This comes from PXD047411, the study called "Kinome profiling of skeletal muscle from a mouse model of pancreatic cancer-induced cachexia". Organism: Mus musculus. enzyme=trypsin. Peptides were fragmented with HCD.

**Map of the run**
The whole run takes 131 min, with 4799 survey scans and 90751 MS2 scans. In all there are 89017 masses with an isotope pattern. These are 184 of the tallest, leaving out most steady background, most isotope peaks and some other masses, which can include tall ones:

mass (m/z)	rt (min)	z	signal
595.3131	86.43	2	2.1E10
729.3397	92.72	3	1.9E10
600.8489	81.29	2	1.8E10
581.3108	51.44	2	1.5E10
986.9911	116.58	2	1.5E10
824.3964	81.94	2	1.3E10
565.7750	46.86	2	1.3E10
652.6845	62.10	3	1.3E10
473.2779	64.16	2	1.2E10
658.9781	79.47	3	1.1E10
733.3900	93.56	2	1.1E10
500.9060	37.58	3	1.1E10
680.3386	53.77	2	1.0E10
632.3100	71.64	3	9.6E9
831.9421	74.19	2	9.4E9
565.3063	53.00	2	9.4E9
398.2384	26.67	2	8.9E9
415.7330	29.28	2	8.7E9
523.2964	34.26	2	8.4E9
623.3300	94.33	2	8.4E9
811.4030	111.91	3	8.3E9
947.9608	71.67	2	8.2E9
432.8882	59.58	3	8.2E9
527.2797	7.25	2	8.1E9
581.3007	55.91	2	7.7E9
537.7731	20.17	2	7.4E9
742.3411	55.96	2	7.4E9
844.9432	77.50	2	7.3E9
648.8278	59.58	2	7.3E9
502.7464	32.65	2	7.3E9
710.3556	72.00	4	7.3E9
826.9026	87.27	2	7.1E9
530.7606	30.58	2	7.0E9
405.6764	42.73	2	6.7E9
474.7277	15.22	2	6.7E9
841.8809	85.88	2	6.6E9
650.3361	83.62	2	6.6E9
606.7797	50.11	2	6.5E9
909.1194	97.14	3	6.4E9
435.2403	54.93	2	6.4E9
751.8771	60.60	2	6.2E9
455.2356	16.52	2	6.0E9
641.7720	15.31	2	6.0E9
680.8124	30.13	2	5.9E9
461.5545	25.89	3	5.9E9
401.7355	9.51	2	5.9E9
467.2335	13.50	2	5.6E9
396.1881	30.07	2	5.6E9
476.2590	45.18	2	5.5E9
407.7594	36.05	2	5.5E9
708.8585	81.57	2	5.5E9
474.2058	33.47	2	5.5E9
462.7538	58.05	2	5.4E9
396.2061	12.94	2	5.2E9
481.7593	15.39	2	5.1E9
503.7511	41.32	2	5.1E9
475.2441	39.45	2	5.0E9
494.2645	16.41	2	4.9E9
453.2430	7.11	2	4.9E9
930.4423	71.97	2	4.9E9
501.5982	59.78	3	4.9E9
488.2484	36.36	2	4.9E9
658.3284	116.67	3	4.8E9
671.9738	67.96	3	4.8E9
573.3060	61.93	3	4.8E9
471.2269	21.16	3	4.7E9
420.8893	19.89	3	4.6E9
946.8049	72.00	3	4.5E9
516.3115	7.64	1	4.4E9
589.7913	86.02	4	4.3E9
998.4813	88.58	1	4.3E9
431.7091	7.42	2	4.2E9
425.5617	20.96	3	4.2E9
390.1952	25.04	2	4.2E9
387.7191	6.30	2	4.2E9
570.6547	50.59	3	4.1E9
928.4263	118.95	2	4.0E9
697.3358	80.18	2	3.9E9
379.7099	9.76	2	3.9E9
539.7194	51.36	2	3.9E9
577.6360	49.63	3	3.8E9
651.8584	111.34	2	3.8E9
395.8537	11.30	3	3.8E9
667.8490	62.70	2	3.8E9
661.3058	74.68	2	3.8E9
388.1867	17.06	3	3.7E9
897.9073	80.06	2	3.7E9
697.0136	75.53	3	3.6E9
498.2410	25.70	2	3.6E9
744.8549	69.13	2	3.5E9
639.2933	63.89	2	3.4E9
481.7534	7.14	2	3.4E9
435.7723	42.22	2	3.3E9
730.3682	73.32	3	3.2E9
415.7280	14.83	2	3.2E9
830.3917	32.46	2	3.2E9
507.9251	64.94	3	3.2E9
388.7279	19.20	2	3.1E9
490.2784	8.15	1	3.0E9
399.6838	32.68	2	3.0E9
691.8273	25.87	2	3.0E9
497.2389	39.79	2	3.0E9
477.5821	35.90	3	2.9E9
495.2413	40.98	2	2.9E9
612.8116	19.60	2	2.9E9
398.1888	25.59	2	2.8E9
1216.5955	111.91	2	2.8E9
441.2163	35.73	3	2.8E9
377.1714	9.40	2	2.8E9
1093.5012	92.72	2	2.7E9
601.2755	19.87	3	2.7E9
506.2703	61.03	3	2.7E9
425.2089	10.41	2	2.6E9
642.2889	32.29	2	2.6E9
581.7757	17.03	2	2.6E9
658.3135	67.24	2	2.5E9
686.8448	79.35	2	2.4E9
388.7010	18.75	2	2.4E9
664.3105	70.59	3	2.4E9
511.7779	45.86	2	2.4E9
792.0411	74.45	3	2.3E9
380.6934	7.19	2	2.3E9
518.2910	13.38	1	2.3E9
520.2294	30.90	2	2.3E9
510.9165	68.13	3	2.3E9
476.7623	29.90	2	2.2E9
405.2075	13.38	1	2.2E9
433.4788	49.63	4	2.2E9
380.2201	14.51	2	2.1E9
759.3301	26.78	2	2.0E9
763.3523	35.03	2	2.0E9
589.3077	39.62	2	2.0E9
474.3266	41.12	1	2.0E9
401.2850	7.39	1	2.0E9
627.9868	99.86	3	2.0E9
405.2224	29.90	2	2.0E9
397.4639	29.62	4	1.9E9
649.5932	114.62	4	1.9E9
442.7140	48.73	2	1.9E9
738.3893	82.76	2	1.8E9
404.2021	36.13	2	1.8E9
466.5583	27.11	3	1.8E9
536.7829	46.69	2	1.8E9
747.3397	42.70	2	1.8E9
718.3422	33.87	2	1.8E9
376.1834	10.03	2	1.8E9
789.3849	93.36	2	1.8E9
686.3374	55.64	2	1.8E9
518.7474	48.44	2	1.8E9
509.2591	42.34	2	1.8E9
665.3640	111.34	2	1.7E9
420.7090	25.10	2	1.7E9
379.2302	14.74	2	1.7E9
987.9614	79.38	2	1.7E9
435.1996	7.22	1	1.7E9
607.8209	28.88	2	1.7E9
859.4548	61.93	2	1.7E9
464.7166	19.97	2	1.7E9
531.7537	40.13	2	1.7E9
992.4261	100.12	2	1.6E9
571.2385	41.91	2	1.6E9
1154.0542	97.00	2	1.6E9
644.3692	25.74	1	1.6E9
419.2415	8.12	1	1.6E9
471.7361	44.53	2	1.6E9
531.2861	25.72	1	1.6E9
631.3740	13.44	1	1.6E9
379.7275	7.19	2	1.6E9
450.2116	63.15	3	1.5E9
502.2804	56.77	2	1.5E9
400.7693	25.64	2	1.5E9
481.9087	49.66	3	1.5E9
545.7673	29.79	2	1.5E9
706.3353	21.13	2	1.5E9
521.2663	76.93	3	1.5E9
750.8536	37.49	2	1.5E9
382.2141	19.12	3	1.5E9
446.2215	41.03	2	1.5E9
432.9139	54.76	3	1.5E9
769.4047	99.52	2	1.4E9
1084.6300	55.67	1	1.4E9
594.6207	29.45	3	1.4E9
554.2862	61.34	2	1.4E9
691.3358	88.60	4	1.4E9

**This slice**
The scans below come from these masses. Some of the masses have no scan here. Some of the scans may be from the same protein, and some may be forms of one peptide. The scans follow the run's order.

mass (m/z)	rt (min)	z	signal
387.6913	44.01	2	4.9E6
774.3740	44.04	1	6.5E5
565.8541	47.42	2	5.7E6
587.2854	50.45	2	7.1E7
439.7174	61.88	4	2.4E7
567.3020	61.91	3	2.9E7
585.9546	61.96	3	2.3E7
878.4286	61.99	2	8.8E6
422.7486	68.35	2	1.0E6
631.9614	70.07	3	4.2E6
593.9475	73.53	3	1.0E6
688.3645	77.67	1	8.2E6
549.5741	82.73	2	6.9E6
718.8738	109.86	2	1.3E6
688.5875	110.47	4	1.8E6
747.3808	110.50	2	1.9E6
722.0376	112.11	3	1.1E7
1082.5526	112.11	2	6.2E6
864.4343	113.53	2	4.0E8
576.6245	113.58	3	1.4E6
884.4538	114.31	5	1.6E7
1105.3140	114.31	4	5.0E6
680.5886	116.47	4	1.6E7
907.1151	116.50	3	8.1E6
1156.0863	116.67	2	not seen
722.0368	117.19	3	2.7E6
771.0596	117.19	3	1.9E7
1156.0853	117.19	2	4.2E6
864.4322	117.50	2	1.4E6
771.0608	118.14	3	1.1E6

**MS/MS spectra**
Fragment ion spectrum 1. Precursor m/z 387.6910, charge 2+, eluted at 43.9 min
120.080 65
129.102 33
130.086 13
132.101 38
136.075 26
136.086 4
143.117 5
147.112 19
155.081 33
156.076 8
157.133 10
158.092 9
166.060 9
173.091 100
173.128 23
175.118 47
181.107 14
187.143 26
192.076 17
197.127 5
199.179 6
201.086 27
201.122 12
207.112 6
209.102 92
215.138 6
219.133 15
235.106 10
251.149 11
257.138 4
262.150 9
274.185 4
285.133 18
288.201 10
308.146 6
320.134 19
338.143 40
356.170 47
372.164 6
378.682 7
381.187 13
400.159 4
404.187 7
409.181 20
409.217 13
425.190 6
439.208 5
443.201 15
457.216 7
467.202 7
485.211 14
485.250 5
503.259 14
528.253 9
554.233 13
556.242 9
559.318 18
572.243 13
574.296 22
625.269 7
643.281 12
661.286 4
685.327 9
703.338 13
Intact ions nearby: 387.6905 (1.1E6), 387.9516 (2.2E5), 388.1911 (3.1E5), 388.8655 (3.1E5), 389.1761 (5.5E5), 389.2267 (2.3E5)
Possible peptides: {"AEAHFSL": "99%"}
Source protein: Myosin-4 (Myh4, Q5SX39) (or a close relative)
Interpreted peaks: [(132.101, "y1"), (219.133, "y2"), (503.259, "y4"), (574.296, "y5"), (703.338, "y6"), (201.086, "b2"), (409.181, "b4"), (643.281, "b6"), (201.122, "y2-H2O"), (485.250, "y4-H2O"), (685.327, "y6-H2O"), (625.269, "b6-H2O"), (173.091, "a2"), (381.187, "a4"), (378.682, "precursor-H2O++"), (320.134, "EAH-H2O internal"), (338.143, "EAH internal"), (356.170, "AHF internal"), (372.164, "HFS internal"), (443.201, "AHFS internal"), (485.211, "EAHF internal"), (120.080, "imm(F)")]

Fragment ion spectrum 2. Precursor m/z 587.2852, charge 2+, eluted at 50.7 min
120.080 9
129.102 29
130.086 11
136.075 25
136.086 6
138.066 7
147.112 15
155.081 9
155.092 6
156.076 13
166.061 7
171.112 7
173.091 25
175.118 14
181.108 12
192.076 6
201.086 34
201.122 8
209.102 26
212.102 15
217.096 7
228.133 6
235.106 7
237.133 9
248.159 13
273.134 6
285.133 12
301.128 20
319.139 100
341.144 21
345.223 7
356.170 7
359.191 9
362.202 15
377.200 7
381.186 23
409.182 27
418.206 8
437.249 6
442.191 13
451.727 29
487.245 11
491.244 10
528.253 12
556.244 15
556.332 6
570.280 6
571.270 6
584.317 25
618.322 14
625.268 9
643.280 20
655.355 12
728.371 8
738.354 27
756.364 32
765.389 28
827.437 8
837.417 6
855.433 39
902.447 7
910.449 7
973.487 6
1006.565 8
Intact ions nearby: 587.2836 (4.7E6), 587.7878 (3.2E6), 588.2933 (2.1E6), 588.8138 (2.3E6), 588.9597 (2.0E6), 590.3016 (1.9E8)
Relative to scan 1, this peptide measures about 399.19 Da heavier. Recurring here: that scan's b2, b4 and b6. Shifted by that mass: that scan's y2 to 618.322 (y5 here), y4 to 902.447 (y7 here), y5 to 973.487 (y8 here).
Possible peptides: {"AEAHFSLVHY": "99%"}
Source protein: Myosin-4 (Myh4, Q5SX39) (or a close relative)
Interpreted peaks: [(319.139, "y2"), (418.206, "y3"), (618.322, "y5"), (765.389, "y6"), (902.447, "y7"), (451.727, "y7++"), (973.487, "y8"), (487.245, "y8++"), (201.086, "b2"), (409.182, "b4"), (556.244, "b5"), (643.280, "b6"), (756.364, "b7"), (855.433, "b8"), (301.128, "y2-H2O"), (625.268, "b6-H2O"), (738.354, "b7-H2O"), (837.417, "b8-H2O"), (173.091, "a2"), (381.186, "a4"), (528.253, "a5"), (728.371, "a7"), (827.437, "a8"), (181.108, "AH-CO internal"), (201.122, "SL internal"), (209.102, "AH internal"), (217.096, "FS-H2O internal"), (235.106, "FS internal"), (237.133, "VH internal"), (285.133, "HF internal"), (356.170, "AHF internal"), (437.249, "SLVH internal"), (120.080, "imm(F)"), (136.075, "imm(Y)")]

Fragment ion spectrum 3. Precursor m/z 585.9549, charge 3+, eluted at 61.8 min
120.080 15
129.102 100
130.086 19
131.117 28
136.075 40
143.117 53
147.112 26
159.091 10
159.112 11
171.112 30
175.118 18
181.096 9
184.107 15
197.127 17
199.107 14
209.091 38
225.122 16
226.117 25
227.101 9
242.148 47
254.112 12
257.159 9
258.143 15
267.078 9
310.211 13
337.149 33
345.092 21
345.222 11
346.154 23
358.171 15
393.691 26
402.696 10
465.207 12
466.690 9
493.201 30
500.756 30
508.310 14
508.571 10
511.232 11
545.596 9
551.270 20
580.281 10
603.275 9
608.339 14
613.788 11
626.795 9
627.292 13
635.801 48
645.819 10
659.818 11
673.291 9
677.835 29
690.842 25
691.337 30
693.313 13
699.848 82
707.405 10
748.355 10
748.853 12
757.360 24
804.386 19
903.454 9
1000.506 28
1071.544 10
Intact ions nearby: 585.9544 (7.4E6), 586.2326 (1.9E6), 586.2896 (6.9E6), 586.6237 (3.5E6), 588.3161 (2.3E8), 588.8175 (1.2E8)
Possible peptides: {"NKDPLNETVVGLYQK and a calcium ion in place of two protons (+37.947 Da), position not fixed by the fragments": "90%"}
Source protein: Myosin-4 (Myh4, Q5SX39) (or a close relative)
Interpreted peaks: [(147.112, "y1"), (608.339, "y5"), (707.405, "y6"), (699.848, "y12++"), (757.360, "y13++"), (358.171, "b3"), (603.275, "b11++"), (659.818, "b12++"), (129.102, "y1-H2O"), (130.086, "y1-NH3"), (257.159, "y2-H2O"), (258.143, "y2-NH3"), (690.842, "y12-H2O++"), (691.337, "y12-NH3++"), (748.355, "y13-H2O++"), (748.853, "y13-NH3++"), (226.117, "b2-NH3"), (466.690, "b8-H2O++"), (580.281, "precursor-NH3+++"), (136.075, "imm(Y)")]

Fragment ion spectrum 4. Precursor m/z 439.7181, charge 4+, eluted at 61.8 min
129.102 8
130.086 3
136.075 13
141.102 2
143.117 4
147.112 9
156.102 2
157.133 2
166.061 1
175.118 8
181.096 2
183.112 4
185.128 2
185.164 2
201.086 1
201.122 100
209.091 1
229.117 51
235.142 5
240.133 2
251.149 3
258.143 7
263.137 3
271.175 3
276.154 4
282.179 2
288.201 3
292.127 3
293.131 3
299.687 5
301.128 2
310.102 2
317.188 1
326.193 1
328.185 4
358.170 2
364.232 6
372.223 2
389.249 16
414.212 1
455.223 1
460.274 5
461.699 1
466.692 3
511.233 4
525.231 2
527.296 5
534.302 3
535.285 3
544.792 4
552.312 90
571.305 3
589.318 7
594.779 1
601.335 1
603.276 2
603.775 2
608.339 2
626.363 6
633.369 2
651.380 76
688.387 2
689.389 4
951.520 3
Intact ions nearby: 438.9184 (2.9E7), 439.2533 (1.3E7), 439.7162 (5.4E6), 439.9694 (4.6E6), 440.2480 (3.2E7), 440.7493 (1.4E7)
Possible peptides: {"NKDPLNETVVGLYQK, carrying a calcium ion in place of two protons (+37.947 Da) at an undetermined site": "40%"}
Source protein: Myosin-4 (Myh4, Q5SX39) (or a close relative), if the peptide is right
Interpreted peaks: [(147.112, "y1"), (608.339, "y5"), (594.779, "y10++"), (358.170, "b3"), (455.223, "b4"), (525.231, "b9++"), (603.276, "b11++"), (129.102, "y1-H2O"), (130.086, "y1-NH3"), (258.143, "y2-NH3"), (466.692, "b8-H2O++"), (136.075, "imm(Y)"), (603.775, "b11++ isotope")]

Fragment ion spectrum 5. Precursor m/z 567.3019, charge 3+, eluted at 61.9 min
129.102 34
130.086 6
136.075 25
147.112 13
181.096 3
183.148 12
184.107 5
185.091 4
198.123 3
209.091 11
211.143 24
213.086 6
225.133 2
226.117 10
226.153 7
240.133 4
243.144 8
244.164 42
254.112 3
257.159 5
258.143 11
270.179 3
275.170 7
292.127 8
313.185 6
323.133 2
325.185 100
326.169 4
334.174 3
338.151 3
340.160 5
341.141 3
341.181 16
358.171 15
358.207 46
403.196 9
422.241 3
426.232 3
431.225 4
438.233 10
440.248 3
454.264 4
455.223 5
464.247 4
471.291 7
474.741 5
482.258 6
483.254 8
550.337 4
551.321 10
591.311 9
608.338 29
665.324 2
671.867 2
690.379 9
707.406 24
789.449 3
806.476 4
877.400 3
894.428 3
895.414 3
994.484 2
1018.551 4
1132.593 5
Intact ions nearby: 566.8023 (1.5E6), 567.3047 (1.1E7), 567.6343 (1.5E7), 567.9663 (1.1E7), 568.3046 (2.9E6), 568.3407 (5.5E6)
Possible peptides: {"NKDPLNE[-18.0106]TVVGLYQK": "50%", "NKDPLNET[-18.0106]VVGLYQK": "40%"}
Localization is not certain.
Source protein: Myosin-4 (Myh4, Q5SX39) (or a close relative)
Interpreted peaks, assuming the first: [(147.112, "y1"), (275.170, "y2"), (438.233, "y3"), (551.321, "y4"), (608.338, "y5"), (707.406, "y6"), (806.476, "y7"), (454.264, "y8++"), (1018.551, "y9"), (1132.593, "y10"), (671.867, "y12++"), (243.144, "b2"), (358.171, "b3"), (455.223, "b4"), (894.428, "b8"), (129.102, "y1-H2O"), (130.086, "y1-NH3"), (257.159, "y2-H2O"), (258.143, "y2-NH3"), (591.311, "y5-NH3"), (690.379, "y6-NH3"), (789.449, "y7-NH3"), (225.133, "b2-H2O"), (226.117, "b2-NH3"), (340.160, "b3-H2O"), (341.141, "b3-NH3"), (665.324, "b6-NH3"), (877.400, "b8-NH3"), (270.179, "VGL internal"), (325.185, "PLN internal"), (326.169, "DPL internal"), (334.174, "GLY internal"), (341.181, "KDP internal"), (136.075, "imm(Y)")]

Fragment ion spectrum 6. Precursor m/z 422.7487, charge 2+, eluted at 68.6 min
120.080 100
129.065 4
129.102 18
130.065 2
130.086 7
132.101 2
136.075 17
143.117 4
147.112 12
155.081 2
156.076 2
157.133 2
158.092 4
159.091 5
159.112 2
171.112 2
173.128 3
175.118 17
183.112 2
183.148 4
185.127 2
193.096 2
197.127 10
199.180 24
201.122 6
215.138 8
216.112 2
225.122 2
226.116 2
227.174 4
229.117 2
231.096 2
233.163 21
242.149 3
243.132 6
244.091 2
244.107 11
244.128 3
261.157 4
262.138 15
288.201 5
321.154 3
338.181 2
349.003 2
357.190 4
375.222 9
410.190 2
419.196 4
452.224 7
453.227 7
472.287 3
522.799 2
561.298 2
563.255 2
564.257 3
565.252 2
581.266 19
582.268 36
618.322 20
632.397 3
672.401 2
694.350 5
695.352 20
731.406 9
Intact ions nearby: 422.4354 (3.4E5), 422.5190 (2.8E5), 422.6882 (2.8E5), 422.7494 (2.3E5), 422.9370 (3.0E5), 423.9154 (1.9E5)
Possible peptides: {"IIGWLDK": "99%"}
Source protein: Myosin-4 (Myh4, Q5SX39)
Interpreted peaks: [(147.112, "y1"), (262.138, "y2"), (375.222, "y3"), (561.298, "y4"), (618.322, "y5"), (731.406, "y6"), (227.174, "b2"), (129.102, "y1-H2O"), (130.086, "y1-NH3"), (244.128, "y2-H2O"), (199.180, "a2"), (357.190, "IGW internal"), (159.091, "imm(W)")]

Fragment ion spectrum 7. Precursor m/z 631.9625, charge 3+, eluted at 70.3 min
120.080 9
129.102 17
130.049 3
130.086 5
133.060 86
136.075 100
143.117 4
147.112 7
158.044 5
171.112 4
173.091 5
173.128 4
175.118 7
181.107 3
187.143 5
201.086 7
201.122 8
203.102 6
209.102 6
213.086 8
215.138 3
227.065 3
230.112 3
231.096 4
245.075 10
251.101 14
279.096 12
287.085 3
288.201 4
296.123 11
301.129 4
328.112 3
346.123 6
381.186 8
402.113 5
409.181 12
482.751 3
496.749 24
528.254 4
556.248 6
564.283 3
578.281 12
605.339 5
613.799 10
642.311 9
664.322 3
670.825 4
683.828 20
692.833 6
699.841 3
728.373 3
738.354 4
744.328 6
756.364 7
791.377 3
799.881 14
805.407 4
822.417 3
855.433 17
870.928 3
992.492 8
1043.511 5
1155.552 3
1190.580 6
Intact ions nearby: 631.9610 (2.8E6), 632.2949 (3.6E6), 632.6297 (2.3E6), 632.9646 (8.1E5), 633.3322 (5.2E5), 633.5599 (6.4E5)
Relative to scan 2, the neutral mass is about 720.31 Da heavier. The peaks in common include that scan's b2, b4, b5, b7 and b8.
Possible peptides: {"AEAHFSLVHYAGTVDYN": "99%"}
Source protein: Myosin-4 (Myh4, Q5SX39) (or a close relative)
Interpreted peaks: [(133.060, "y1"), (296.123, "y2"), (201.086, "b2"), (409.181, "b4"), (556.248, "b5"), (756.364, "b7"), (855.433, "b8"), (992.492, "b9"), (496.749, "b9++"), (1155.552, "b10"), (578.281, "b10++"), (613.799, "b11++"), (642.311, "b12++"), (692.833, "b13++"), (799.881, "b15++"), (279.096, "y2-NH3"), (738.354, "b7-H2O"), (683.828, "b13-H2O++"), (173.091, "a2"), (381.186, "a4"), (528.254, "a5"), (728.373, "a7"), (173.128, "SL-CO internal"), (181.107, "AH-CO internal"), (201.122, "SL internal"), (209.102, "AH internal"), (230.112, "AGT internal"), (301.129, "HY internal"), (120.080, "imm(F)"), (136.075, "imm(Y)")]

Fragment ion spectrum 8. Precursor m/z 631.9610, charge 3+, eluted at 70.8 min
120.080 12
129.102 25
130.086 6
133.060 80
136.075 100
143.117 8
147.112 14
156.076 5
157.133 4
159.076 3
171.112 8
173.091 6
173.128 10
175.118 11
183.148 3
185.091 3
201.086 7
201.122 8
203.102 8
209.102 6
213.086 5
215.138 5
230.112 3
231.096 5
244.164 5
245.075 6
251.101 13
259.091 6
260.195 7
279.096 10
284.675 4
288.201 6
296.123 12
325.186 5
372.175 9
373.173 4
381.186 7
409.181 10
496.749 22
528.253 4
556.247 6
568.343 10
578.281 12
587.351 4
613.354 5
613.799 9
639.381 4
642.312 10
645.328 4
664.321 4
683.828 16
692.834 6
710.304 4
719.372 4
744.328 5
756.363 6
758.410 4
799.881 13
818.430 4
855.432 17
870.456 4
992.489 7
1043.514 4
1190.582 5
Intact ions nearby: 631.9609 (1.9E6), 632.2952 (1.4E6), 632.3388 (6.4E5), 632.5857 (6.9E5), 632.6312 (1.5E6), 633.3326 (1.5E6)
The same precursor as scan 7. Shared peaks include that scan's b9++, b10++, b11++, b12++, b13++, b15++, y1 and y2.
Possible peptides: {"AEAHFSLVHYAGTVDYN": "99%"}
Source protein: Myosin-4 (Myh4, Q5SX39) (or a close relative)
Interpreted peaks: [(133.060, "y1"), (296.123, "y2"), (201.086, "b2"), (409.181, "b4"), (556.247, "b5"), (756.363, "b7"), (855.432, "b8"), (992.489, "b9"), (496.749, "b9++"), (578.281, "b10++"), (613.799, "b11++"), (642.312, "b12++"), (692.834, "b13++"), (799.881, "b15++"), (279.096, "y2-NH3"), (683.828, "b13-H2O++"), (173.091, "a2"), (381.186, "a4"), (528.253, "a5"), (159.076, "GT internal"), (173.128, "SL-CO internal"), (201.122, "SL internal"), (209.102, "AH internal"), (230.112, "AGT internal"), (373.173, "GTVD internal"), (120.080, "imm(F)"), (136.075, "imm(Y)")]

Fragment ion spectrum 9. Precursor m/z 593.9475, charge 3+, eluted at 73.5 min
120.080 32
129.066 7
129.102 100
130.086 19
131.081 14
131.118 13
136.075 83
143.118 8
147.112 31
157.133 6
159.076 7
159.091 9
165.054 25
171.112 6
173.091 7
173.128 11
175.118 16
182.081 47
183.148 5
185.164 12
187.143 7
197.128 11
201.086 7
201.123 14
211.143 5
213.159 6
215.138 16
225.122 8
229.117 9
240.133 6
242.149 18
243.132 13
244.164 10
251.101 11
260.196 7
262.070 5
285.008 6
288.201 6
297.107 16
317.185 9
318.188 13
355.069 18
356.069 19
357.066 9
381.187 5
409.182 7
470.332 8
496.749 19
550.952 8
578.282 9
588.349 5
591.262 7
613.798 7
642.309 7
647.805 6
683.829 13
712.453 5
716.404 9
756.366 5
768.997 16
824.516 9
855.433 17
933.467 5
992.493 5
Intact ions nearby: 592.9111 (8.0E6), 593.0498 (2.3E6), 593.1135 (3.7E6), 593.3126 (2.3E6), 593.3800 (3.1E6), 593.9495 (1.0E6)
Relative to scan 8, this peptide measures about 114.04 Da lighter. The peaks in common include that scan's b4, b7, b8, b9, b9++, b10++, b11++ and b12++. Moved by the same mass: scan 8's y2 to 182.081 (y1 here).
Possible peptides: {"AEAHFSLVHYAGTVDY": "99%"}
Source protein: Myosin-4 (Myh4, Q5SX39) (or a close relative)
Interpreted peaks: [(182.081, "y1"), (297.107, "y2"), (201.086, "b2"), (409.182, "b4"), (756.366, "b7"), (855.433, "b8"), (992.493, "b9"), (496.749, "b9++"), (578.282, "b10++"), (613.798, "b11++"), (642.309, "b12++"), (683.829, "b13-H2O++"), (173.091, "a2"), (381.187, "a4"), (120.080, "imm(F)"), (136.075, "imm(Y)")]

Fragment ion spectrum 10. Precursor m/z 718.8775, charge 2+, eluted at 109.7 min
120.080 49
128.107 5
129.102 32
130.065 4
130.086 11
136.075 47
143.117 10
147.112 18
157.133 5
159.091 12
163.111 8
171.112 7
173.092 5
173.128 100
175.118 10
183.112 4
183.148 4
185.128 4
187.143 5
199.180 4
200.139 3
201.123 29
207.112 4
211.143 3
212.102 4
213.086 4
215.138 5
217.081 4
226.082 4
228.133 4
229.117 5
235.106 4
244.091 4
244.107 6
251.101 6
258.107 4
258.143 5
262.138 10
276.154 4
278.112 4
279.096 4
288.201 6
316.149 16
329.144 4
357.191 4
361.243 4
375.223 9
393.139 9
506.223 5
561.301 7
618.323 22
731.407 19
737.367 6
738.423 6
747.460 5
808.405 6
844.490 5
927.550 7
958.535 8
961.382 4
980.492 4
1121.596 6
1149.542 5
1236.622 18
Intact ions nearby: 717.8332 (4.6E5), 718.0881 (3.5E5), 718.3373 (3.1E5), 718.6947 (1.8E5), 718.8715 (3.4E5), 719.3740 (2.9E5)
Against scan 6, this peptide measures about 592.26 Da heavier. Shared peaks include that scan's y1, y2, y3, y4, y5 and y6.
Possible peptides: {"TVDYNIIGWLDK": "90%"}
Source protein: Myosin-4 (Myh4, Q5SX39)
Interpreted peaks: [(147.112, "y1"), (262.138, "y2"), (375.223, "y3"), (561.301, "y4"), (618.323, "y5"), (731.407, "y6"), (844.490, "y7"), (958.535, "y8"), (1121.596, "y9"), (1236.622, "y10"), (201.123, "b2"), (316.149, "b3"), (129.102, "y1-H2O"), (130.086, "y1-NH3"), (183.112, "b2-H2O"), (173.128, "a2"), (143.117, "IG-CO internal"), (171.112, "IG internal"), (200.139, "NI-CO internal"), (228.133, "NI internal"), (229.117, "LD internal"), (244.107, "GW internal"), (251.101, "DY-CO internal"), (278.112, "YN internal"), (279.096, "DY internal"), (357.191, "IGW internal"), (393.139, "DYN internal"), (506.223, "DYNI internal"), (136.075, "imm(Y)"), (159.091, "imm(W)")]

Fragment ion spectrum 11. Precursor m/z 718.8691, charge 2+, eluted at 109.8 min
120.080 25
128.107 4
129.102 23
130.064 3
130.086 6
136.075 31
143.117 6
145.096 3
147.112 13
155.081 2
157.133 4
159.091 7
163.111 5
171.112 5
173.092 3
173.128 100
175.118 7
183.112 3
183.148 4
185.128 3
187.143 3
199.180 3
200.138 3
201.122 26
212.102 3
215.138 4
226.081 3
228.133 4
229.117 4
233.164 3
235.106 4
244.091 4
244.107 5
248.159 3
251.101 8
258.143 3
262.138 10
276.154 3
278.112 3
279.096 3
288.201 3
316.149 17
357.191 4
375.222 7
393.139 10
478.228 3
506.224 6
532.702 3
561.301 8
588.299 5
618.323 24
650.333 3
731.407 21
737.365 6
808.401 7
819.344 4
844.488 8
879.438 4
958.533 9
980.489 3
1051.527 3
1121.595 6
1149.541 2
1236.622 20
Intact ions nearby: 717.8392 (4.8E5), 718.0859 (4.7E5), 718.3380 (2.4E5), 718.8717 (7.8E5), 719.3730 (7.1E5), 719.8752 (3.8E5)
The same precursor as scan 10 and at about the same time. The peaks in common include that scan's y3, y4, y5, y6, y7, y8, y9 and y10.
Possible peptides: {"TVDYNIIGWLDK": "99%"}
Source protein: Myosin-4 (Myh4, Q5SX39)
Interpreted peaks: [(147.112, "y1"), (262.138, "y2"), (375.222, "y3"), (561.301, "y4"), (618.323, "y5"), (731.407, "y6"), (844.488, "y7"), (958.533, "y8"), (1121.595, "y9"), (1236.622, "y10"), (201.122, "b2"), (316.149, "b3"), (129.102, "y1-H2O"), (130.086, "y1-NH3"), (183.112, "b2-H2O"), (173.128, "a2"), (143.117, "IG-CO internal"), (171.112, "IG internal"), (200.138, "NI-CO internal"), (228.133, "NI internal"), (229.117, "LD internal"), (244.107, "GW internal"), (251.101, "DY-CO internal"), (278.112, "YN internal"), (279.096, "DY internal"), (357.191, "IGW internal"), (393.139, "DYN internal"), (506.224, "DYNI internal"), (136.075, "imm(Y)"), (159.091, "imm(W)")]

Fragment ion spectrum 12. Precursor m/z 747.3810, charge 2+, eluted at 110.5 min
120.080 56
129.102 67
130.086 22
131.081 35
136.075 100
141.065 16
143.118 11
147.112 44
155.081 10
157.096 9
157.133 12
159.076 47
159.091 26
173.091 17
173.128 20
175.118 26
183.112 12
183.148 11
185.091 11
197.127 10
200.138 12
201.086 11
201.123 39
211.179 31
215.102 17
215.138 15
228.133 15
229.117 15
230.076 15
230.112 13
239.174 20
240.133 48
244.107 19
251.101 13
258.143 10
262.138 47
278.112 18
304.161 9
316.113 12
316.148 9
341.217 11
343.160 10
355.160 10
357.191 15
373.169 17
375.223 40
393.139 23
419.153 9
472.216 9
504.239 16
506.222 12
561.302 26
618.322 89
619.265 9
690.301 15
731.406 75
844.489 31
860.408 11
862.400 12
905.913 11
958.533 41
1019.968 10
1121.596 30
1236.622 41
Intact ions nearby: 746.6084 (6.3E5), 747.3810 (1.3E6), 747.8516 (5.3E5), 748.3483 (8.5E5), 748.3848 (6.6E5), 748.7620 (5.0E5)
Relative to scan 10, this peptide measures about 57.01 Da heavier. The peaks in common include that scan's y3, y4, y5, y6, y7, y8, y9 and y10.
Possible peptides: {"GTVDYNIIGWLDK": "99%"}
Source protein: Myosin-4 (Myh4, Q5SX39)
Interpreted peaks: [(147.112, "y1"), (262.138, "y2"), (375.223, "y3"), (561.302, "y4"), (618.322, "y5"), (731.406, "y6"), (844.489, "y7"), (958.533, "y8"), (1121.596, "y9"), (1236.622, "y10"), (159.076, "b2"), (258.143, "b3"), (373.169, "b4"), (129.102, "y1-H2O"), (130.086, "y1-NH3"), (141.065, "b2-H2O"), (240.133, "b3-H2O"), (355.160, "b4-H2O"), (131.081, "a2"), (173.128, "TV-CO internal"), (183.112, "TV-H2O internal"), (200.138, "NI-CO internal"), (201.123, "TV internal"), (215.102, "VD internal"), (228.133, "NI internal"), (229.117, "LD internal"), (244.107, "GW internal"), (278.112, "YN internal"), (316.148, "TVD internal"), (341.217, "NII internal"), (357.191, "IGW internal"), (393.139, "DYN internal"), (472.216, "GWLD internal"), (506.222, "DYNI internal"), (136.075, "imm(Y)"), (159.091, "imm(W)")]

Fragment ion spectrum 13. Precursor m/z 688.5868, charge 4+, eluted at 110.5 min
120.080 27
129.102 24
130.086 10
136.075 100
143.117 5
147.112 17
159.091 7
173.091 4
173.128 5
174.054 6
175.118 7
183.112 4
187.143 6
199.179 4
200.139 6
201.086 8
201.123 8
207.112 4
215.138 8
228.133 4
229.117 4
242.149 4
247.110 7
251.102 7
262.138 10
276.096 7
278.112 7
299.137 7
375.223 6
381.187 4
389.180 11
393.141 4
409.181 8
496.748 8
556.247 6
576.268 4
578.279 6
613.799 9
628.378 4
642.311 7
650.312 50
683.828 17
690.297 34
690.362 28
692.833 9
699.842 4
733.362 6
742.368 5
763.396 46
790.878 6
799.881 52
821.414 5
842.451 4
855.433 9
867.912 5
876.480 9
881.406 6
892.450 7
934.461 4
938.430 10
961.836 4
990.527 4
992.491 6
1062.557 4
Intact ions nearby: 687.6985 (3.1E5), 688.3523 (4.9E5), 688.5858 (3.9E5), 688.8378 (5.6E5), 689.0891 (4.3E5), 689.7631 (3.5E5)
Compared with scan 7, this peptide measures about 857.45 Da heavier. The peaks in common include that scan's b8, b9, b9++, b10++, b11++, b12++, b13++ and b15++. Shifted by that mass: that scan's y1 to 990.527 (y8 here).
Possible peptides: {"AEAHFSLVHYAGTVDYNIIGW[+31.9898]LDK": "90%"}
Source protein: Myosin-4 (Myh4, Q5SX39)
Interpreted peaks: [(147.112, "y1"), (262.138, "y2"), (375.223, "y3"), (650.312, "y5"), (763.396, "y6"), (876.480, "y7"), (990.527, "y8"), (201.086, "b2"), (409.181, "b4"), (556.247, "b5"), (855.433, "b8"), (992.491, "b9"), (496.748, "b9++"), (578.279, "b10++"), (613.799, "b11++"), (642.311, "b12++"), (692.833, "b13++"), (742.368, "b14++"), (799.881, "b15++"), (881.406, "b16++"), (938.430, "b17++"), (129.102, "y1-H2O"), (130.086, "y1-NH3"), (576.268, "y4-NH3"), (683.828, "b13-H2O++"), (733.362, "b14-H2O++"), (790.878, "b15-H2O++"), (173.091, "a2"), (381.187, "a4"), (173.128, "SL-CO internal"), (183.112, "SL-H2O internal"), (200.139, "NI-CO internal"), (201.123, "SL internal"), (228.133, "NI internal"), (229.117, "LD internal"), (276.096, "GW[+31.9898] internal"), (278.112, "YN internal"), (389.180, "IGW[+31.9898] internal"), (393.141, "DYN internal"), (120.080, "imm(F)"), (136.075, "imm(Y)"), (159.091, "imm(W)")]

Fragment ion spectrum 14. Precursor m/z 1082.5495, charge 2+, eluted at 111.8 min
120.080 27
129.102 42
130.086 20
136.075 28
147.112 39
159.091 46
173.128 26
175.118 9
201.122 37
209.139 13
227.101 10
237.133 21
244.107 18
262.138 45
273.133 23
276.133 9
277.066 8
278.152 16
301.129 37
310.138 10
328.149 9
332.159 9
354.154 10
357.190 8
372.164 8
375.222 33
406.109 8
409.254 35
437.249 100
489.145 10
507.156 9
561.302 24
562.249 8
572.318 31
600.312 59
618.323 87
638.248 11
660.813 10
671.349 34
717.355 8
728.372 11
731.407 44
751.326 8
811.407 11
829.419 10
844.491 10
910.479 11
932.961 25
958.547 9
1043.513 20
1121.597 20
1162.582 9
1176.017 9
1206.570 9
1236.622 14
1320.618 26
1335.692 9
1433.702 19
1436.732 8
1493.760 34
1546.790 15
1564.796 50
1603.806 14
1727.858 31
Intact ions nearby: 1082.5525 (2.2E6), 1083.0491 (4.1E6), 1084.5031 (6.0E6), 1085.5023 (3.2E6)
Compared with scan 12, this peptide measures about 670.34 Da heavier. Shared peaks include that scan's y2, y3, y4, y5, y6, y7, y9 and y10. Shifted by that mass: scan 12's b2 to 829.419 (b8 here), b4 to 1043.513 (b10 here).
Possible peptides: {"SLVHYAGTVDYNIIGWLDK": "99%"}
Source protein: Myosin-4 (Myh4, Q5SX39)
Interpreted peaks: [(147.112, "y1"), (262.138, "y2"), (375.222, "y3"), (561.302, "y4"), (618.323, "y5"), (731.407, "y6"), (844.491, "y7"), (1121.597, "y9"), (1236.622, "y10"), (1335.692, "y11"), (1436.732, "y12"), (1493.760, "y13"), (1564.796, "y14"), (1727.858, "y15"), (932.961, "y16++"), (201.122, "b2"), (437.249, "b4"), (600.312, "b5"), (671.349, "b6"), (728.372, "b7"), (829.419, "b8"), (1043.513, "b10"), (1206.570, "b11"), (1320.618, "b12"), (660.813, "b12++"), (1433.702, "b13"), (717.355, "b13++"), (1546.790, "b14"), (1603.806, "b15"), (129.102, "y1-H2O"), (130.086, "y1-NH3"), (811.407, "b8-H2O"), (910.479, "b9-H2O"), (173.128, "a2"), (409.254, "a4"), (572.318, "a5"), (209.139, "VH-CO internal"), (237.133, "VH internal"), (244.107, "GW internal"), (273.133, "HY-CO internal"), (301.129, "HY internal"), (357.190, "IGW internal"), (372.164, "HYA internal"), (136.075, "imm(Y)"), (159.091, "imm(W)")]

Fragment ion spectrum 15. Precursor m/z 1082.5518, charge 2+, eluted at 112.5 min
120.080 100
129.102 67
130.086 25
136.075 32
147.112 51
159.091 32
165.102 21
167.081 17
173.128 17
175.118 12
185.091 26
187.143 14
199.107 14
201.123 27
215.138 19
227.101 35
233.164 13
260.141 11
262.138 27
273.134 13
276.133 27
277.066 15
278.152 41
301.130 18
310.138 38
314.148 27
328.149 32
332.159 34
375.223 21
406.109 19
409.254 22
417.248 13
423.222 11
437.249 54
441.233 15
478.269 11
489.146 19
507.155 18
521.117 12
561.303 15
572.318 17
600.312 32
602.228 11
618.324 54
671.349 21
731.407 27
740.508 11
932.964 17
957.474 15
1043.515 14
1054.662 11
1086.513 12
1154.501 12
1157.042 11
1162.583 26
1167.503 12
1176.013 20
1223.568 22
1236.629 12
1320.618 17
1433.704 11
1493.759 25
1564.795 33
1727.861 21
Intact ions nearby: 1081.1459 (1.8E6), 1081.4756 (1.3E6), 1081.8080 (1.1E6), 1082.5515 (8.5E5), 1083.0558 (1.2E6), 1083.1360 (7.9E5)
The same precursor as scan 14. The peaks in common include scan 14's y4, y5, y6, y10, y13, y14, y15 and y16++.
Possible peptides: {"SLVHYAGTVDYNIIGWLDK": "99%"}
Source protein: Myosin-4 (Myh4, Q5SX39)
Interpreted peaks: [(147.112, "y1"), (262.138, "y2"), (375.223, "y3"), (561.303, "y4"), (618.324, "y5"), (731.407, "y6"), (1236.629, "y10"), (1493.759, "y13"), (1564.795, "y14"), (1727.861, "y15"), (932.964, "y16++"), (201.123, "b2"), (437.249, "b4"), (600.312, "b5"), (671.349, "b6"), (1043.515, "b10"), (1320.618, "b12"), (1433.704, "b13"), (129.102, "y1-H2O"), (130.086, "y1-NH3"), (173.128, "a2"), (409.254, "a4"), (572.318, "a5"), (136.075, "imm(Y)"), (159.091, "imm(W)")]

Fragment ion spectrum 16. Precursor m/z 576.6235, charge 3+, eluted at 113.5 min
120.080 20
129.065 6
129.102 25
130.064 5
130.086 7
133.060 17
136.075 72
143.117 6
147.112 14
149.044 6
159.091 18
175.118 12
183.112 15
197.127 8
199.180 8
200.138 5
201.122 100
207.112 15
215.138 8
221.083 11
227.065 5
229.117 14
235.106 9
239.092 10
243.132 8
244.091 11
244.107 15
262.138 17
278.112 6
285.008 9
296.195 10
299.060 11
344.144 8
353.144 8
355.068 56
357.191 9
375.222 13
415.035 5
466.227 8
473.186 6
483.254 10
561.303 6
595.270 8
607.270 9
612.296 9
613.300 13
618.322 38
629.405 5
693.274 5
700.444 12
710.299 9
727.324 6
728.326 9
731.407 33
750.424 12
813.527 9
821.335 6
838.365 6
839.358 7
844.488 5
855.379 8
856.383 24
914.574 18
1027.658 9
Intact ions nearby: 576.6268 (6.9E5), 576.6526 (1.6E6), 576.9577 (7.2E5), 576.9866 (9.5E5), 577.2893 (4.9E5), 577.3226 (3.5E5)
Relative to scan 12, the neutral mass is about 234.10 Da heavier. Recurring here: scan 12's y1, y2, y3, y4, y5, y6 and y7. Shifted by that mass: that scan's b4 to 607.270 (b6 here).
Possible peptides: {"YAGTVDYNIIGWLDK": "99%"}
Source protein: Myosin-4 (Myh4, Q5SX39)
Interpreted peaks: [(147.112, "y1"), (262.138, "y2"), (375.222, "y3"), (561.303, "y4"), (618.322, "y5"), (731.407, "y6"), (844.488, "y7"), (235.106, "b2"), (607.270, "b6"), (129.102, "y1-H2O"), (130.086, "y1-NH3"), (207.112, "a2"), (357.191, "IGW internal"), (136.075, "imm(Y)"), (159.091, "imm(W)")]

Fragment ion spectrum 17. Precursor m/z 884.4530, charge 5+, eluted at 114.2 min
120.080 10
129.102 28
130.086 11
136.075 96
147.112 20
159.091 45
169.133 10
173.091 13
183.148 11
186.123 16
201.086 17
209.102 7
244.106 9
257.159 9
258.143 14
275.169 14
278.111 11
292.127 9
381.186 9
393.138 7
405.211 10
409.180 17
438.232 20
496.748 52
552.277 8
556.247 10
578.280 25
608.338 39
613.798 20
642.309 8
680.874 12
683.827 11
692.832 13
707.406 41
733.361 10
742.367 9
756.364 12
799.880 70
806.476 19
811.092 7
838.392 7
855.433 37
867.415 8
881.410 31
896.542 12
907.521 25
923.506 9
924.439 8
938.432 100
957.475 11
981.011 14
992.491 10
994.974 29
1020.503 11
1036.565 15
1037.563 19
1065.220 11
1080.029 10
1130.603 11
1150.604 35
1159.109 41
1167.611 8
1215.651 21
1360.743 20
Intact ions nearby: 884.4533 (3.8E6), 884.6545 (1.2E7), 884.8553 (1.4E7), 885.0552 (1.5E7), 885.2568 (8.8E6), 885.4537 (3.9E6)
Against scan 7, this peptide measures about 2524.36 Da heavier. Shared peaks include that scan's b8, b9, b9++, b10++, b11++, b12++, b13++ and b15++.
Possible peptides: {"AEAHFSLVHYAGTVDYNIIGWLDKNKDPLNETVVGLYQK": "99%"}
Source protein: Myosin-4 (Myh4, Q5SX39)
Interpreted peaks: [(147.112, "y1"), (275.169, "y2"), (438.232, "y3"), (608.338, "y5"), (707.406, "y6"), (806.476, "y7"), (907.521, "y8"), (1036.565, "y9"), (1150.604, "y10"), (1360.743, "y12"), (680.874, "y12++"), (923.506, "y16++"), (981.011, "y17++"), (1037.563, "y18++"), (1130.603, "y19++"), (1159.109, "y20++"), (1215.651, "y21++"), (201.086, "b2"), (409.180, "b4"), (556.247, "b5"), (756.364, "b7"), (855.433, "b8"), (992.491, "b9"), (496.748, "b9++"), (578.280, "b10++"), (613.798, "b11++"), (642.309, "b12++"), (692.832, "b13++"), (742.367, "b14++"), (799.880, "b15++"), (881.410, "b16++"), (938.432, "b17++"), (994.974, "b18++"), (1080.029, "b20++"), (129.102, "y1-H2O"), (130.086, "y1-NH3"), (257.159, "y2-H2O"), (258.143, "y2-NH3"), (683.827, "b13-H2O++"), (733.361, "b14-H2O++"), (173.091, "a2"), (381.186, "a4"), (209.102, "AH internal"), (244.106, "GW internal"), (278.111, "YN internal"), (292.127, "YQ internal"), (393.138, "DYN internal"), (405.211, "LYQ internal"), (120.080, "imm(F)"), (136.075, "imm(Y)"), (159.091, "imm(W)")]

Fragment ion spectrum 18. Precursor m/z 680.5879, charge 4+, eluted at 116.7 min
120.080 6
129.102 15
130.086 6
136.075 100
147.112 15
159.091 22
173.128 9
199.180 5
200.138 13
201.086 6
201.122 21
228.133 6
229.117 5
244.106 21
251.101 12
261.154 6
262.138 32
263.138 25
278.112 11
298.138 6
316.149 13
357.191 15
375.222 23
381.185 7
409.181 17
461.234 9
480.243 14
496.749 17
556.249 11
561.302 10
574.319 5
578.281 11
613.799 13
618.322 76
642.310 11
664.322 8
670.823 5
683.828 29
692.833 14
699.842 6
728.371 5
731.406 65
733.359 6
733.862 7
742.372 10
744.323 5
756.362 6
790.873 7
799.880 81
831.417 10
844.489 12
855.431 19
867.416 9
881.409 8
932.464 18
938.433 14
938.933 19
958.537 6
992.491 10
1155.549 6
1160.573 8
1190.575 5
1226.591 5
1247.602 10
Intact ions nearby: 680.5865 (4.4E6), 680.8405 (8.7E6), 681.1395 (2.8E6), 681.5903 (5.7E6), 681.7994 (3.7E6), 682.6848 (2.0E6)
Compared with scan 13, this peptide measures about 32.00 Da lighter. Recurring here: that scan's b13++, b14++, b15++, b16++, b17++, y1, y2 and y3. Shifted by that mass: that scan's y5 to 618.322, y6 to 731.406, y7 to 844.489, y8 to 958.537.
Possible peptides: {"AEAHFSLVHYAGTVDYNIIGWLDK": "99%"}
Source protein: Myosin-4 (Myh4, Q5SX39)
Interpreted peaks: [(147.112, "y1"), (262.138, "y2"), (375.222, "y3"), (561.302, "y4"), (618.322, "y5"), (731.406, "y6"), (844.489, "y7"), (958.537, "y8"), (201.086, "b2"), (409.181, "b4"), (556.249, "b5"), (756.362, "b7"), (855.431, "b8"), (992.491, "b9"), (496.749, "b9++"), (1155.549, "b10"), (578.281, "b10++"), (1226.591, "b11"), (613.799, "b11++"), (642.310, "b12++"), (692.833, "b13++"), (742.372, "b14++"), (799.880, "b15++"), (881.409, "b16++"), (938.433, "b17++"), (129.102, "y1-H2O"), (130.086, "y1-NH3"), (683.828, "b13-H2O++"), (733.359, "b14-H2O++"), (790.873, "b15-H2O++"), (381.185, "a4"), (728.371, "a7"), (173.128, "SL-CO internal"), (200.138, "NI-CO internal"), (201.122, "SL internal"), (228.133, "NI internal"), (229.117, "LD internal"), (244.106, "GW internal"), (278.112, "YN internal"), (298.138, "TVD-H2O internal"), (316.149, "TVD internal"), (357.191, "IGW internal"), (120.080, "imm(F)"), (136.075, "imm(Y)"), (159.091, "imm(W)"), (733.862, "b14-H2O++ isotope"), (938.933, "b17++ isotope")]

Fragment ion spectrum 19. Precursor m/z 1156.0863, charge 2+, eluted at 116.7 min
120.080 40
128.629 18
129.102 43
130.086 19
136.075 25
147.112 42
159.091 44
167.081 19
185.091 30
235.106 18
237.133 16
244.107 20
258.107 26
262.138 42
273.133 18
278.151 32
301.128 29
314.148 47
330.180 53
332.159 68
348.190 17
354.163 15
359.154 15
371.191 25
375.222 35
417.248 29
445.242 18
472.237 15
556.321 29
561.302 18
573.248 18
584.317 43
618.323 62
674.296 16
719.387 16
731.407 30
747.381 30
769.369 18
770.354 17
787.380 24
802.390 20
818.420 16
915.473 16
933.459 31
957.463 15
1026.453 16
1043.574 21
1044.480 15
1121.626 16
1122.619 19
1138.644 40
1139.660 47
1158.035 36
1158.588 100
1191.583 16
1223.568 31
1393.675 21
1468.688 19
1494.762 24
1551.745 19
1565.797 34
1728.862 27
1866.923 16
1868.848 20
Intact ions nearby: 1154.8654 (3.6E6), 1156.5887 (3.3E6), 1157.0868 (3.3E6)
Relative to scan 15, the neutral mass is about 147.07 Da heavier. The peaks in common include scan 15's y1, y2, y3, y4, y5 and y6. Moved by the same mass: that scan's b2 to 348.190 (b3 here), b4 to 584.317 (b5 here), b5 to 747.381 (b6 here), b6 to 818.420 (b7 here).
Possible peptides: {"FSLVHYAGTVDYNIIGWLDK": "99%"}
Source protein: Myosin-4 (Myh4, Q5SX39)
Interpreted peaks: [(147.112, "y1"), (262.138, "y2"), (375.222, "y3"), (561.302, "y4"), (618.323, "y5"), (731.407, "y6"), (235.106, "b2"), (348.190, "b3"), (584.317, "b5"), (747.381, "b6"), (818.420, "b7"), (129.102, "y1-H2O"), (130.086, "y1-NH3"), (330.180, "b3-H2O"), (556.321, "a5"), (719.387, "a6"), (120.080, "imm(F)"), (136.075, "imm(Y)"), (159.091, "imm(W)")]

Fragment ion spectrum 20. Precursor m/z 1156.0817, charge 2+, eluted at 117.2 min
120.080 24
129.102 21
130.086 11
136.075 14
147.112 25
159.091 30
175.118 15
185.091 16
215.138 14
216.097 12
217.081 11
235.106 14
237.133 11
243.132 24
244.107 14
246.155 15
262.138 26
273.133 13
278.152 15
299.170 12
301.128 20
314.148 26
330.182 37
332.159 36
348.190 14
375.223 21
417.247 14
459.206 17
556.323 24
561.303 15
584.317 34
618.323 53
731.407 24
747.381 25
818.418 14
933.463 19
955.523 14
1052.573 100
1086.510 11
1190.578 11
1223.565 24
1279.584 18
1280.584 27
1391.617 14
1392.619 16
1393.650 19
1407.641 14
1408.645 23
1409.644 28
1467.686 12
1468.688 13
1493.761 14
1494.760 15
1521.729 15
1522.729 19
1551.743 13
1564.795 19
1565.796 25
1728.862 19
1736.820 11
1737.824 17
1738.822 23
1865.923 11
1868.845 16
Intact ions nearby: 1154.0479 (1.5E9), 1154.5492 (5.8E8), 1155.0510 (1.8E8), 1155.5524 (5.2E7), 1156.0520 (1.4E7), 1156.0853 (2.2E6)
Same precursor as scan 19. Recurring here: scan 19's b6, b7, y1, y2, y3, y4, y5 and y6.
Possible peptides: {"FSLVHYAGTVDYNIIGWLDK": "99%"}
Source protein: Myosin-4 (Myh4, Q5SX39)
Interpreted peaks: [(147.112, "y1"), (262.138, "y2"), (375.223, "y3"), (561.303, "y4"), (618.323, "y5"), (731.407, "y6"), (1493.761, "y13"), (1564.795, "y14"), (235.106, "b2"), (348.190, "b3"), (584.317, "b5"), (747.381, "b6"), (818.418, "b7"), (1190.578, "b11"), (1467.686, "b13"), (129.102, "y1-H2O"), (130.086, "y1-NH3"), (330.182, "b3-H2O"), (556.323, "a5"), (120.080, "imm(F)"), (136.075, "imm(Y)"), (159.091, "imm(W)"), (1468.688, "b13 isotope"), (1494.760, "y13 isotope"), (1565.796, "y14 isotope")]

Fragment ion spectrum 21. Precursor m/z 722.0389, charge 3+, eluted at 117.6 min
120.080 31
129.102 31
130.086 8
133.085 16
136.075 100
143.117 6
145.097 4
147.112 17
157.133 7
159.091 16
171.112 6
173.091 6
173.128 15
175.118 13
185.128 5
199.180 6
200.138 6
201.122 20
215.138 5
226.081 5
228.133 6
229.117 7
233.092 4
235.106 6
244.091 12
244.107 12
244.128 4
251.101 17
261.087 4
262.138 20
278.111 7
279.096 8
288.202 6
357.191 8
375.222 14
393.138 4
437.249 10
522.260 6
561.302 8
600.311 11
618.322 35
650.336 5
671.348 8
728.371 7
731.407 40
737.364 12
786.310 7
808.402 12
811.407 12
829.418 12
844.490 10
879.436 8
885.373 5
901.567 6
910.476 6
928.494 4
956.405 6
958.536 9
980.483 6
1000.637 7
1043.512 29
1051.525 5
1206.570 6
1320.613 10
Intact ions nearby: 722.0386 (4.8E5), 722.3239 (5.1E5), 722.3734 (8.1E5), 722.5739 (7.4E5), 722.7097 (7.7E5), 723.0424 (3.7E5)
Same neutral mass as scan 15, in a different charge state, but 5 min later. Shared peaks include that scan's b10, b12, y1, y2, y3, y4, y5 and y6.
Possible peptides: {"SLVHYAGTVDYNIIGWLDK": "99%"}
Source protein: Myosin-4 (Myh4, Q5SX39)
Interpreted peaks: [(147.112, "y1"), (262.138, "y2"), (375.222, "y3"), (561.302, "y4"), (618.322, "y5"), (731.407, "y6"), (844.490, "y7"), (958.536, "y8"), (201.122, "b2"), (437.249, "b4"), (600.311, "b5"), (671.348, "b6"), (728.371, "b7"), (829.418, "b8"), (928.494, "b9"), (1043.512, "b10"), (522.260, "b10++"), (1206.570, "b11"), (1320.613, "b12"), (129.102, "y1-H2O"), (130.086, "y1-NH3"), (244.128, "y2-H2O"), (811.407, "b8-H2O"), (910.476, "b9-H2O"), (173.128, "a2"), (143.117, "IG-CO internal"), (171.112, "IG internal"), (200.138, "NI-CO internal"), (228.133, "NI internal"), (229.117, "LD internal"), (235.106, "YA internal"), (244.107, "GW internal"), (251.101, "DY-CO internal"), (278.111, "YN internal"), (279.096, "DY internal"), (357.191, "IGW internal"), (393.138, "DYN internal"), (136.075, "imm(Y)"), (159.091, "imm(W)")]

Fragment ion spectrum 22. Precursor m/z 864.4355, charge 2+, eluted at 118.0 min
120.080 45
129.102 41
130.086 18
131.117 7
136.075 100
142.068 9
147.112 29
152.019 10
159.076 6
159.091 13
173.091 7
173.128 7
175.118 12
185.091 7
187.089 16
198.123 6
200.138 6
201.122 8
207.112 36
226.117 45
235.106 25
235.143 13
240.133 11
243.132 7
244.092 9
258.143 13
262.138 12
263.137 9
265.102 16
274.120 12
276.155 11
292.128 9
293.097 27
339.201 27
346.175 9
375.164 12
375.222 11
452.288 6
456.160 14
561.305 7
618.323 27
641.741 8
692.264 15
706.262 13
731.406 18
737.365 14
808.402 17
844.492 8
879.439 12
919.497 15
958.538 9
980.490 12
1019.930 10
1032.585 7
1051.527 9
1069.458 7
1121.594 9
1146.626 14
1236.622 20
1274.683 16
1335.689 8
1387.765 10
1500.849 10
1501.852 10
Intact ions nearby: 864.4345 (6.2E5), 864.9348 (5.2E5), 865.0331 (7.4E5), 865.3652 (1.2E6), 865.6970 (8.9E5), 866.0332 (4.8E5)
The same neutral mass as scan 16, at another charge, but 4 min later. The peaks in common include that scan's b2, y1, y2, y3, y4, y5, y6 and y7.
Possible peptides: {"YAGTVDYNIIGWLDK": "99%"}
Source protein: Myosin-4 (Myh4, Q5SX39)
Interpreted peaks: [(147.112, "y1"), (262.138, "y2"), (375.222, "y3"), (561.305, "y4"), (618.323, "y5"), (731.406, "y6"), (844.492, "y7"), (958.538, "y8"), (1121.594, "y9"), (1236.622, "y10"), (1335.689, "y11"), (235.106, "b2"), (292.128, "b3"), (129.102, "y1-H2O"), (130.086, "y1-NH3"), (274.120, "b3-H2O"), (375.164, "b4-H2O"), (207.112, "a2"), (240.133, "GTV-H2O internal"), (258.143, "GTV internal"), (136.075, "imm(Y)"), (159.091, "imm(W)")]

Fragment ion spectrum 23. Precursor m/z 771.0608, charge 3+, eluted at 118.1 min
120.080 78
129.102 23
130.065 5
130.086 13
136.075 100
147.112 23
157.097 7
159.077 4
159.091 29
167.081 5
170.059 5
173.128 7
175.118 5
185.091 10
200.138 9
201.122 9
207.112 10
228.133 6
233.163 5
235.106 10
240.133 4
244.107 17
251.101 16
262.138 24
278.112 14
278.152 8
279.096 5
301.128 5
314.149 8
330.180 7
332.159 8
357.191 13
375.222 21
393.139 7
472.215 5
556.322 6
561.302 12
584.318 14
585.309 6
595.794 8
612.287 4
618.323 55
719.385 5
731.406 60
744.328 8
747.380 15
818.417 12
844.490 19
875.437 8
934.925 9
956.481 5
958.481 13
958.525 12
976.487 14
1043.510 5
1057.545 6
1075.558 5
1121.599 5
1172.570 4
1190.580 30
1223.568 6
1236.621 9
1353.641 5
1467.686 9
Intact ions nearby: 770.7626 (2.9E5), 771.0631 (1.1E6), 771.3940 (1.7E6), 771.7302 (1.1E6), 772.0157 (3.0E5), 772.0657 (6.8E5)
Same neutral mass as scan 19, at another charge. Shared peaks include scan 19's b6, b7, y1, y2, y3, y4, y5 and y6.
Possible peptides: {"FSLVHYAGTVDYNIIGWLDK": "99%"}
Source protein: Myosin-4 (Myh4, Q5SX39)
Interpreted peaks: [(147.112, "y1"), (262.138, "y2"), (375.222, "y3"), (561.302, "y4"), (618.323, "y5"), (731.406, "y6"), (844.490, "y7"), (958.525, "y8"), (1121.599, "y9"), (1236.621, "y10"), (235.106, "b2"), (584.318, "b5"), (747.380, "b6"), (818.417, "b7"), (875.437, "b8"), (976.487, "b9"), (1075.558, "b10"), (1190.580, "b11"), (595.794, "b11++"), (1353.641, "b12"), (1467.686, "b13"), (129.102, "y1-H2O"), (130.086, "y1-NH3"), (330.180, "b3-H2O"), (958.481, "b9-H2O"), (1057.545, "b10-H2O"), (1172.570, "b11-H2O"), (207.112, "a2"), (556.322, "a5"), (719.385, "a6"), (159.077, "GT internal"), (173.128, "SL-CO internal"), (200.138, "NI-CO internal"), (201.122, "SL internal"), (228.133, "NI internal"), (244.107, "GW internal"), (251.101, "DY-CO internal"), (278.112, "YN internal"), (279.096, "DY internal"), (301.128, "HY internal"), (357.191, "IGW internal"), (393.139, "DYN internal"), (472.215, "GWLD internal"), (120.080, "imm(F)"), (136.075, "imm(Y)"), (159.091, "imm(W)")]

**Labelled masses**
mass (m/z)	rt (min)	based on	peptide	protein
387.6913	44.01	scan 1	AEAHFSL	Myh4 (or a close relative)
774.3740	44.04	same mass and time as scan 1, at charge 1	AEAHFSL	Myh4 (or a close relative)
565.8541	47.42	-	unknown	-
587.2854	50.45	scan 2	AEAHFSLVHY	Myh4 (or a close relative)
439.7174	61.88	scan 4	NKDPLNETVVGLYQK, carrying a calcium ion in place of two protons (+37.947 Da) at an undetermined site (only a guess)	Myh4 (or a close relative), if the peptide is right
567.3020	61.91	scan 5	NKDPLNE[-18.0106]TVVGLYQK (site uncertain)	Myh4 (or a close relative)
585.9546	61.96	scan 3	NKDPLNETVVGLYQK plus a calcium ion in place of two protons (+37.947 Da), site not determined	Myh4 (or a close relative)
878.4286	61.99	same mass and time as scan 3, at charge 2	NKDPLNETVVGLYQK with a calcium ion in place of two protons (+37.947 Da); the site is not settled	Myh4 (or a close relative)
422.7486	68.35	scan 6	IIGWLDK	Myh4
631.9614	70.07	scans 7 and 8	AEAHFSLVHYAGTVDYN	Myh4 (or a close relative)
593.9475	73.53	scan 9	AEAHFSLVHYAGTVDY	Myh4 (or a close relative)
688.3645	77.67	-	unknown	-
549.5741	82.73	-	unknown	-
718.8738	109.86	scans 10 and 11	TVDYNIIGWLDK	Myh4
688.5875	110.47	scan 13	AEAHFSLVHYAGTVDYNIIGW[+31.9898]LDK	Myh4
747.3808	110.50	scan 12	GTVDYNIIGWLDK	Myh4
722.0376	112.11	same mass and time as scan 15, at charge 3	SLVHYAGTVDYNIIGWLDK	Myh4
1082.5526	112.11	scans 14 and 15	SLVHYAGTVDYNIIGWLDK	Myh4
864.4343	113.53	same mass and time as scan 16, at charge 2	YAGTVDYNIIGWLDK	Myh4
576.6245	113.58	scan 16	YAGTVDYNIIGWLDK	Myh4
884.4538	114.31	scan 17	AEAHFSLVHYAGTVDYNIIGWLDKNKDPLNETVVGLYQK	Myh4
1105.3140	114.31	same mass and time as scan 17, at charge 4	AEAHFSLVHYAGTVDYNIIGWLDKNKDPLNETVVGLYQK	Myh4
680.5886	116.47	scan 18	AEAHFSLVHYAGTVDYNIIGWLDK	Myh4
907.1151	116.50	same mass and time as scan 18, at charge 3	AEAHFSLVHYAGTVDYNIIGWLDK	Myh4
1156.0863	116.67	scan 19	FSLVHYAGTVDYNIIGWLDK	Myh4
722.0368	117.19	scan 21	SLVHYAGTVDYNIIGWLDK	Myh4
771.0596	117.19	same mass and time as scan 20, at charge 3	FSLVHYAGTVDYNIIGWLDK	Myh4
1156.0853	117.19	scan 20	FSLVHYAGTVDYNIIGWLDK	Myh4
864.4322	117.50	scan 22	YAGTVDYNIIGWLDK	Myh4
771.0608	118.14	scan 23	FSLVHYAGTVDYNIIGWLDK	Myh4

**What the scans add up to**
- Scans 1, 2, 3, 5, 6, 7, 8, 9, 10, 11, 12, 13, 14, 15, 16, 17, 18, 19, 20, 21, 22 and 23: 13 peptides of Myosin-4 (Myh4, Q5SX39). These scans cover residues 576-614 of its 1939 residues. 5 of the peptides could also come from a close relative. Scan 4 may belong here too.